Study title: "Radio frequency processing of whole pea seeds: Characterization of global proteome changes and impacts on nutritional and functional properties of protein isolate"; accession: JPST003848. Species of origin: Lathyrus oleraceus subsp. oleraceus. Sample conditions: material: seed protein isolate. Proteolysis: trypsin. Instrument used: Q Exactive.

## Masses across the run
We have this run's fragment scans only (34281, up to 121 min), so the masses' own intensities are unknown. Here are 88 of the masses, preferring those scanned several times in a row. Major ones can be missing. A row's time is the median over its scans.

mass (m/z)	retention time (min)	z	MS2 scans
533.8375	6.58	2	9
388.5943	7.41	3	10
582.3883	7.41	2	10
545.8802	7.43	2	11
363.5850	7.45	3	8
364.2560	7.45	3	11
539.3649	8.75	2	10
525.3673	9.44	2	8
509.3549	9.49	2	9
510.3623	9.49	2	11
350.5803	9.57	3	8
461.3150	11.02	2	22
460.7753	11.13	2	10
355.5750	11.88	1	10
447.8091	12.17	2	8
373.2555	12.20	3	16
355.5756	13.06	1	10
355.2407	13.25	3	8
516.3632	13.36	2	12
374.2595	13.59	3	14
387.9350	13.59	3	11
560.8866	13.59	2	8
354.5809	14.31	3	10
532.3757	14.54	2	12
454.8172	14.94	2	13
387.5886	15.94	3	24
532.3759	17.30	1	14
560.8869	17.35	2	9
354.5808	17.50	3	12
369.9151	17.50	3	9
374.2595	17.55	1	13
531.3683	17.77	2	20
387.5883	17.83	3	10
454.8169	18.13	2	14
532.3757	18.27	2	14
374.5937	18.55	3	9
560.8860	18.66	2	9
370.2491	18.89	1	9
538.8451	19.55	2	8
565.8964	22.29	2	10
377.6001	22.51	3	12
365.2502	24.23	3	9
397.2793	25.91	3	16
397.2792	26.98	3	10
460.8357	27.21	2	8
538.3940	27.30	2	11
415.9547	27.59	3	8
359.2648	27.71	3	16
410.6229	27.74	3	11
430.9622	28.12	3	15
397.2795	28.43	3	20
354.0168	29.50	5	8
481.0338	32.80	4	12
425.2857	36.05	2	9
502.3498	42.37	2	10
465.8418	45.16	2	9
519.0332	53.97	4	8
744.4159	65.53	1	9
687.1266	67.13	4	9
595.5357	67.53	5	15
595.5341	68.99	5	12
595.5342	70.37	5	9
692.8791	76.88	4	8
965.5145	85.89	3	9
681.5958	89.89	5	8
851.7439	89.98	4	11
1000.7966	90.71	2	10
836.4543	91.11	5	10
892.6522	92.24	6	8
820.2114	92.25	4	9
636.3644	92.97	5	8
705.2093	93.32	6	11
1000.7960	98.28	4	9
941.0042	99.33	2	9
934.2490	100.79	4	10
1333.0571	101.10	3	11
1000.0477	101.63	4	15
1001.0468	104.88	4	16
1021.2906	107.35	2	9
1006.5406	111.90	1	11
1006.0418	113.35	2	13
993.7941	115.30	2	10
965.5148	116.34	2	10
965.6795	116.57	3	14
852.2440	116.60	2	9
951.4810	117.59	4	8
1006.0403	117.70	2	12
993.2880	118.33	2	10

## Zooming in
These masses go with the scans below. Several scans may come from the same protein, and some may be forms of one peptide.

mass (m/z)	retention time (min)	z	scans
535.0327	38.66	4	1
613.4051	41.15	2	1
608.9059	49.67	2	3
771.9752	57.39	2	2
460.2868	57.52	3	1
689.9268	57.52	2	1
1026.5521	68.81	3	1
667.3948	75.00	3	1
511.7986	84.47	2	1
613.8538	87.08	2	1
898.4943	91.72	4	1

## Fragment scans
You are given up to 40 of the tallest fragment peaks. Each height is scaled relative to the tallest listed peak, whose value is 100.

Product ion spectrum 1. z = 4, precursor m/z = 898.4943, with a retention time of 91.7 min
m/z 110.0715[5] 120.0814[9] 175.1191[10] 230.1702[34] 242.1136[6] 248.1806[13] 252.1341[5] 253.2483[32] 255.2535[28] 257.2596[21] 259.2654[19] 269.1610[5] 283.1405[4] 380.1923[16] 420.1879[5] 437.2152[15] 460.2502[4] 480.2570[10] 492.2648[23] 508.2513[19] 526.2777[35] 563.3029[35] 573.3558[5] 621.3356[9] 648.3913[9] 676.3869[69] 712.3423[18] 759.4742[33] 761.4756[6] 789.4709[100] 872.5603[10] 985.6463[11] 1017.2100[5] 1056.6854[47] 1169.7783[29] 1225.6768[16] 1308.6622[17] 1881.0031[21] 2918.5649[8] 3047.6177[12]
Suggested sequence: (tmt)-FDAILPPGQGAIMAVGASK(tmt)PTVLADADGFFR, probability 0.90
Protein: Dihydrolipoamide acetyltransferase component of pyruvate dehydrogenase complex (KIW84_066128, A0A9D4WGX6)
Matched peaks: 789.47 (b5+); 676.39 (b4+); 563.30 (b3+); 526.28 (y4+); 230.17 (cleaved tag); 492.26 (b2+); 1881.00 (y16+); 508.25 (int(PPGQGA)); 712.34 (y6+); 1308.66 (y12+); 380.19 (int(PPGQ)); 1225.68 (b10+); 437.22 (int(PPGQG)); 175.12 (y1+); 648.39 (a4+); 120.08 (Imm-F); 761.48 (a5+); 252.13 (int(PPG)); 573.36 (int(GASK(tmt))); 283.14 (int(PGQ))

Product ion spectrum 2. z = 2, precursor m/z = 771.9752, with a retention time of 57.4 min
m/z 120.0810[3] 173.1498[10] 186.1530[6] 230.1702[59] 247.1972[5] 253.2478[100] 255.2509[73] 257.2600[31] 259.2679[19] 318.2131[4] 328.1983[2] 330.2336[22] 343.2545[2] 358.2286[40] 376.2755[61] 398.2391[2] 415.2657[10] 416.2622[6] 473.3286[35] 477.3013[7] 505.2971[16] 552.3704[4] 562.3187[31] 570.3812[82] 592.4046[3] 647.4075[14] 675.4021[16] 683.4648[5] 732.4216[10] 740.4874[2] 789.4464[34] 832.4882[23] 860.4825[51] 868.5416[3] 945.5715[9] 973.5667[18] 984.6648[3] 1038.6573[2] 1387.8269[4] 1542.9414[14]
Suggested sequence: (tmt)-QFGIGGALPPK(tmt), probability 0.99
Protein: 60S ribosomal protein L7a (KIW84_073987, A0A9D4VQZ9)
Matched peaks: 570.38 (y3+); 376.28 (y1+); 230.17 (cleaved tag); 860.48 (b7+); 358.23 (b1+); 473.33 (y2+); 789.45 (b6+); 562.32 (b3+); 832.49 (a7+); 330.23 (a1+); 973.57 (b8+); 675.40 (b4+); 505.30 (b2+); 1542.94 (precursor+); 647.41 (a4+); 732.42 (b5+); 945.57 (a8+); 477.30 (a2+); 683.46 (y4+); 552.37 (y3-H2O+); 868.54 (y7+); 120.08 (Imm-F); 1038.66 (y9+)

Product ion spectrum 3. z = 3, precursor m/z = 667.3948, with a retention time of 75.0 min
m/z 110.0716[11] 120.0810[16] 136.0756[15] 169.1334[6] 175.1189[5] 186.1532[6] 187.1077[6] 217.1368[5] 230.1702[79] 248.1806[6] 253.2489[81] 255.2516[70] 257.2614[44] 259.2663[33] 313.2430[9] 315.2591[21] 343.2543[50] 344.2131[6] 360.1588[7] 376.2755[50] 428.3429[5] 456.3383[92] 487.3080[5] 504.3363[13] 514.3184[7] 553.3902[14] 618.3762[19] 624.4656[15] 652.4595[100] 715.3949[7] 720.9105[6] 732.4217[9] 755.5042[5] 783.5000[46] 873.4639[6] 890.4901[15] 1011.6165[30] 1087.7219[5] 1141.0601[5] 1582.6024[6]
Suggested sequence: (tmt)-ILPVMLDVGTNNQK(tmt), probability 0.99
Protein: Malic enzyme (KIW84_045169, A0A9D4XN54)
Matched peaks: 652.46 (b4+); 456.34 (b2+); 230.17 (cleaved tag); 343.25 (b1+); 376.28 (y1+); 783.50 (b5+); 1011.62 (b7+); 315.26 (a1+); 618.38 (y3+); 890.49 (y6+); 624.47 (a4+); 553.39 (b3+); 504.34 (y2+); 732.42 (y4+); 360.16 (int(MLD)); 715.39 (y4-NH3+); 873.46 (y6-NH3+); 755.50 (a5+); 487.31 (y2-NH3+); 428.34 (a2+)

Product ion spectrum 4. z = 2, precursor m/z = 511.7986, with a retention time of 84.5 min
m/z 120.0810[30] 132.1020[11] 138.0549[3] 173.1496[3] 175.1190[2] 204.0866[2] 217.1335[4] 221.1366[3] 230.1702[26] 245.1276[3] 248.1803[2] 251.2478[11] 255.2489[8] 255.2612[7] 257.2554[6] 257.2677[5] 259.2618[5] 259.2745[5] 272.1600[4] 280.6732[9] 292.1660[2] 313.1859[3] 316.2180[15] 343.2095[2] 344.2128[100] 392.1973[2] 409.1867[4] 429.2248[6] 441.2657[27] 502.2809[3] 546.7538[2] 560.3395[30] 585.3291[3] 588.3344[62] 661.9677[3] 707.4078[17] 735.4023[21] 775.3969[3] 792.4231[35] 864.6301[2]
Suggested sequence: (tmt)-NPFFGVL, probability 0.98
Protein: UBA domain-containing protein (KIW84_071891, A0A9D4VJY1)
Matched peaks: 344.21 (b1+); 588.33 (b3+); 792.42 (b5+); 120.08 (Imm-F); 560.34 (a3+); 441.27 (b2+); 230.17 (cleaved tag); 735.40 (b4+); 707.41 (a4+); 316.22 (a1+); 132.10 (y1+); 217.13 (int(PF-CO)); 775.40 (b5-NH3+); 245.13 (int(PF)); 392.20 (int(PFF))

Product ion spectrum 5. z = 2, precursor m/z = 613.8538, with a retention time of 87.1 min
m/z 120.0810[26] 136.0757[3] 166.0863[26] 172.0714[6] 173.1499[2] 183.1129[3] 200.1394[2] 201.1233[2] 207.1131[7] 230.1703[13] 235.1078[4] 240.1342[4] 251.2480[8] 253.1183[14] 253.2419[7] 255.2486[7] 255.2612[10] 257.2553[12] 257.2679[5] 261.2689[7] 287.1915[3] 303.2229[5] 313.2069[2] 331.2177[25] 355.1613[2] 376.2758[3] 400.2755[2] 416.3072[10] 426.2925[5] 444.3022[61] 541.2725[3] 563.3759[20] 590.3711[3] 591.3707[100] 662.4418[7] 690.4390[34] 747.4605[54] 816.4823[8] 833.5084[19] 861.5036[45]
Suggested sequence: (tmt)-TLFVGNLSF, probability 0.99
Protein: RRM domain-containing protein (KIW84_074014, A0A9D4VQF2)
Matched peaks: 591.37 (b3+); 444.30 (b2+); 747.46 (b5+); 861.50 (b6+); 690.44 (b4+); 120.08 (Imm-F); 166.09 (y1+); 331.22 (b1+); 563.38 (a3+); 833.51 (a6+); 253.12 (y2+); 230.17 (cleaved tag); 416.31 (a2+); 662.44 (a4+); 172.07 (int(GN)); 303.22 (a1+); 426.29 (b2-H2O+); 235.11 (y2-H2O+); 183.11 (int(LS-H2O)); 201.12 (int(LS))

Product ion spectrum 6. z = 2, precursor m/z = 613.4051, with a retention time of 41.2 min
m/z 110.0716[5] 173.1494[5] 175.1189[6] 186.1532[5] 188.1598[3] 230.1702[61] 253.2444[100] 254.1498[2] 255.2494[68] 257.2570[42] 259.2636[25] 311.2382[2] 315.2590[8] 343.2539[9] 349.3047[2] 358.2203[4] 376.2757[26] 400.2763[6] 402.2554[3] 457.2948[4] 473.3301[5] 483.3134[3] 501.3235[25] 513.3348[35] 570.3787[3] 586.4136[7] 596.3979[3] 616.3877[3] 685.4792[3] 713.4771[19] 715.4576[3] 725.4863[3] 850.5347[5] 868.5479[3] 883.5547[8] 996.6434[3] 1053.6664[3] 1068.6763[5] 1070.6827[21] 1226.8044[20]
Suggested sequence: (tmt)-LGTIVHK(tmt), probability 0.95
Protein: a variant or close relative of 60S ribosomal protein L7a (KIW84_073987, A0A9D4VQZ9)
Matched peaks: 230.17 (cleaved tag); 513.33 (y2+); 376.28 (y1+); 501.32 (b3+); 713.48 (b5+); 343.25 (b1+); 883.55 (y6+); 315.26 (a1+); 400.28 (b2+); 850.53 (b6+); 110.07 (Imm-H); 473.33 (a3+); 483.31 (b3-H2O+); 596.40 (b4-H2O+); 725.49 (y4+); 685.48 (a5+)

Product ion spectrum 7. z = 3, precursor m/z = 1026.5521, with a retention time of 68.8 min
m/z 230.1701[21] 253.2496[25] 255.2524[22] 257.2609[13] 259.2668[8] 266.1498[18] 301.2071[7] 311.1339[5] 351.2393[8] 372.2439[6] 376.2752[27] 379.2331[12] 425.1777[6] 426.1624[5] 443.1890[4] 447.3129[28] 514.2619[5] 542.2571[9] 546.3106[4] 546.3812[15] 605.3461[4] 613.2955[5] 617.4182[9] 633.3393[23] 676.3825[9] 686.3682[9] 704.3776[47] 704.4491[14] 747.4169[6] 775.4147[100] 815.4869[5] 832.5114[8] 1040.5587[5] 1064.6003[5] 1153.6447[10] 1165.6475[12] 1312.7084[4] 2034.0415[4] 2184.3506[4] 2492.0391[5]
Suggested sequence: (tmt)-AASSSAAPPALPGSSNVAFTTMQSAVAK(tmt), probability 0.99
Protein: Dihydrolipoamide acetyltransferase component of pyruvate dehydrogenase complex (KIW84_066128, A0A9D4WGX6)
Matched peaks: 775.41 (b7+); 704.38 (b6+); 447.31 (y2+); 376.28 (y1+); 633.34 (b5+); 230.17 (cleaved tag); 266.15 (int(APP)); 546.38 (y3+); 704.45 (y5+); 1165.65 (y9+); 379.23 (int(PPAL)); 1153.64 (b11+); 676.38 (a6+); 686.37 (b6-H2O+); 542.26 (int(PGSSNV)); 617.42 (y4+); 832.51 (y6+); 301.21 (b1+); 747.42 (a7+); 372.24 (b2+); 815.49 (y6-NH3+); 1040.56 (b10+); 1064.60 (y8+); 443.19 (int(PGSSN)); 546.31 (b4+); 605.35 (a5+); 1312.71 (y10+)

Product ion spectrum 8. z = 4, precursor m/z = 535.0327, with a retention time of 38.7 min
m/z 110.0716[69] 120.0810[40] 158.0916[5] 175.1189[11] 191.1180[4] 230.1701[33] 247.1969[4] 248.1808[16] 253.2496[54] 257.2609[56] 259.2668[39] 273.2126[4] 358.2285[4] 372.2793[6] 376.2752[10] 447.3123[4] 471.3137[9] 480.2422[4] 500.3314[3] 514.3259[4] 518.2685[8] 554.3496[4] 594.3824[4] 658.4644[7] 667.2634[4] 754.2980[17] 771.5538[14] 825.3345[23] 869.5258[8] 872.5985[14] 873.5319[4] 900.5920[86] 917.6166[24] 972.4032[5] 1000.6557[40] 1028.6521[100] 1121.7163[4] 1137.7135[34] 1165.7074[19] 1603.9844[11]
Suggested sequence: [+229.1629]-AK[+229.1629]LEQHFASC[+45.9877]GQASR, probability 0.90
Protein: RRM domain-containing protein (KIW84_074014, A0A9D4VQF2)
Matched peaks: 1028.65 (b5+); 900.59 (b4+); 110.07 (Imm-H); 1000.66 (a5+); 120.08 (Imm-F); 1137.71 (a6+); 230.17 (cleaved tag); 825.33 (y8+); 1165.71 (b6+); 754.30 (y7+); 771.55 (b3+); 872.60 (a4+); 175.12 (y1+); 518.27 (y5+); 658.46 (b2+); 158.09 (y1-NH3+); 972.40 (y9+); 667.26 (y6+); 273.21 (a1+)

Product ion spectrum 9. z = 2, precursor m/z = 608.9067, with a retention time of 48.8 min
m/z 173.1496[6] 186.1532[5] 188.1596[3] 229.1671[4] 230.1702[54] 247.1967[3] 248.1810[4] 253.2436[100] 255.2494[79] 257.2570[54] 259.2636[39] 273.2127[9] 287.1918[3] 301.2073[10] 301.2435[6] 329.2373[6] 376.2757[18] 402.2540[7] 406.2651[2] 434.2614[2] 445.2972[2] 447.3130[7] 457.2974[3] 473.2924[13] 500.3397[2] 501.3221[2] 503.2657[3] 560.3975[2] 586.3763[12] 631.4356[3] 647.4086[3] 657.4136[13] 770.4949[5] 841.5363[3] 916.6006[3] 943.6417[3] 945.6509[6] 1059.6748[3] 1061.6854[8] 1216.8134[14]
Suggested sequence: (tmt)-ATALALAK(tmt), probability 0.99
Protein: a variant or close relative of Dihydrolipoamide acetyltransferase component of pyruvate dehydrogenase complex (KIW84_066128, A0A9D4WGX6)
Matched peaks: 230.17 (cleaved tag); 376.28 (y1+); 657.41 (b5+); 473.29 (b3+); 586.38 (b4+); 301.21 (b1+); 273.21 (a1+); 447.31 (y2+); 402.25 (b2+); 770.49 (b6+); 841.54 (b7+); 631.44 (y4+); 916.60 (y7+); 560.40 (y3+); 445.30 (a3+)

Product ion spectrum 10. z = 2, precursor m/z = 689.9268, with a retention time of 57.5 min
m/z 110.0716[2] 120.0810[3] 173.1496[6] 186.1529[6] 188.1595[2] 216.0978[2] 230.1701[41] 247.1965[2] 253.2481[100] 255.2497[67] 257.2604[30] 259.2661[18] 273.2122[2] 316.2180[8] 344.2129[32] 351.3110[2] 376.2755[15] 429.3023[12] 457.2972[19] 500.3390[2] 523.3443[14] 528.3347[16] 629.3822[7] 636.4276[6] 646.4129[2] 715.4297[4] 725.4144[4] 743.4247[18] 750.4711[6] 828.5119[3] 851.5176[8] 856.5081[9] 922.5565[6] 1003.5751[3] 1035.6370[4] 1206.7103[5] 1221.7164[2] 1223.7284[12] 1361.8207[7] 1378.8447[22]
Suggested sequence: (tmt)-NLATNLFK(tmt), probability 0.99
Protein: a variant or close relative of 60S ribosomal protein L7a (KIW84_073987, A0A9D4VQZ9)
Matched peaks: 230.17 (cleaved tag); 344.21 (b1+); 1378.84 (precursor+); 457.30 (b2+); 743.42 (b5+); 528.33 (b3+); 376.28 (y1+); 523.34 (y2+); 429.30 (a2+); 856.51 (b6+); 316.22 (a1+); 851.52 (y5+); 629.38 (b4+); 922.56 (y6+); 636.43 (y3+); 750.47 (y4+); 725.41 (b5-H2O+); 715.43 (a5+); 1035.64 (y7+); 828.51 (a6+); 1003.58 (b7+); 120.08 (Imm-F); 500.34 (a3+)

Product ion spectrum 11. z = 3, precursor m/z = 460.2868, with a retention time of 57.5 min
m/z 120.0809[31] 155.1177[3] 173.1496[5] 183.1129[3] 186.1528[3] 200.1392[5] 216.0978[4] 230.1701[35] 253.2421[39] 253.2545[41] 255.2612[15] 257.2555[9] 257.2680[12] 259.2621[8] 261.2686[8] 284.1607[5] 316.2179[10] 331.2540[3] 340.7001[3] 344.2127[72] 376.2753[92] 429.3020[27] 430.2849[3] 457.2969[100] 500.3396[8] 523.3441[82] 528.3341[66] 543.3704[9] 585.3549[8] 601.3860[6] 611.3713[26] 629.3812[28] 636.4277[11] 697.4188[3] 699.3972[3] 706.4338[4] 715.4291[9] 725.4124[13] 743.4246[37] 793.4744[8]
The same neutral mass as scan 10, in a different charge state and at about the same time. Recurring here: scan 10's b1+, b2+, b3+, b4+, b5+, y1+, y2+ and y3+.
Suggested sequence: (tmt)-NLATNLFK(tmt), probability 0.99
Protein: a variant or close relative of 60S ribosomal protein L7a (KIW84_073987, A0A9D4VQZ9)
Matched peaks: 457.30 (b2+); 376.28 (y1+); 523.34 (y2+); 344.21 (b1+); 528.33 (b3+); 743.42 (b5+); 230.17 (cleaved tag); 120.08 (Imm-F); 629.38 (b4+); 429.30 (a2+); 611.37 (b4-H2O+); 725.41 (b5-H2O+); 636.43 (y3+); 316.22 (a1+); 715.43 (a5+); 500.34 (a3+); 601.39 (a4+); 216.10 (int(TN))

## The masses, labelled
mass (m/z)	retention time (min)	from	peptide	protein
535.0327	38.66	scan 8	[+229.1629]-AK[+229.1629]LEQHFASC[+45.9877]GQASR	RRM domain-containing protein (A0A9D4VQF2)
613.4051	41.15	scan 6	(tmt)-LGTIVHK(tmt)	a variant or close relative of 60S ribosomal protein L7a (A0A9D4VQZ9)
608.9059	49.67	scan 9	(tmt)-ATALALAK(tmt)	a variant or close relative of Dihydrolipoamide acetyltransferase component of pyruvate dehydrogenase complex (A0A9D4WGX6)
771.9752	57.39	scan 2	(tmt)-QFGIGGALPPK(tmt)	60S ribosomal protein L7a (A0A9D4VQZ9)
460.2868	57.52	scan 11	(tmt)-NLATNLFK(tmt)	a variant or close relative of 60S ribosomal protein L7a (A0A9D4VQZ9)
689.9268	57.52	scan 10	(tmt)-NLATNLFK(tmt)	a variant or close relative of 60S ribosomal protein L7a (A0A9D4VQZ9)
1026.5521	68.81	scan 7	(tmt)-AASSSAAPPALPGSSNVAFTTMQSAVAK(tmt)	Dihydrolipoamide acetyltransferase component of pyruvate dehydrogenase complex (A0A9D4WGX6)
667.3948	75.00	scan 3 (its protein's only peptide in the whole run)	(tmt)-ILPVMLDVGTNNQK(tmt)	Malic enzyme (A0A9D4XN54) (rests on one peptide)
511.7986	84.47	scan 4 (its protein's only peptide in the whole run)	(tmt)-NPFFGVL	UBA domain-containing protein (A0A9D4VJY1) (rests on one peptide)
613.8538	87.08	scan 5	(tmt)-TLFVGNLSF	RRM domain-containing protein (A0A9D4VQF2)
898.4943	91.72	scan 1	(tmt)-FDAILPPGQGAIMAVGASK(tmt)PTVLADADGFFR	Dihydrolipoamide acetyltransferase component of pyruvate dehydrogenase complex (A0A9D4WGX6)

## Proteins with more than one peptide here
- Scans 1, 7 and 9: 3 peptides of Dihydrolipoamide acetyltransferase component of pyruvate dehydrogenase complex (KIW84_066128, A0A9D4WGX6) or of its close relatives.
- Scans 2, 6, 10 and 11: 3 peptides of 60S ribosomal protein L7a (KIW84_073987, A0A9D4VQZ9) or of its close relatives.
- Scans 5 and 8: 2 peptides of RRM domain-containing protein (KIW84_074014, A0A9D4VQF2). These scans cover residues 356-364 and 469-483 of its 1673 residues.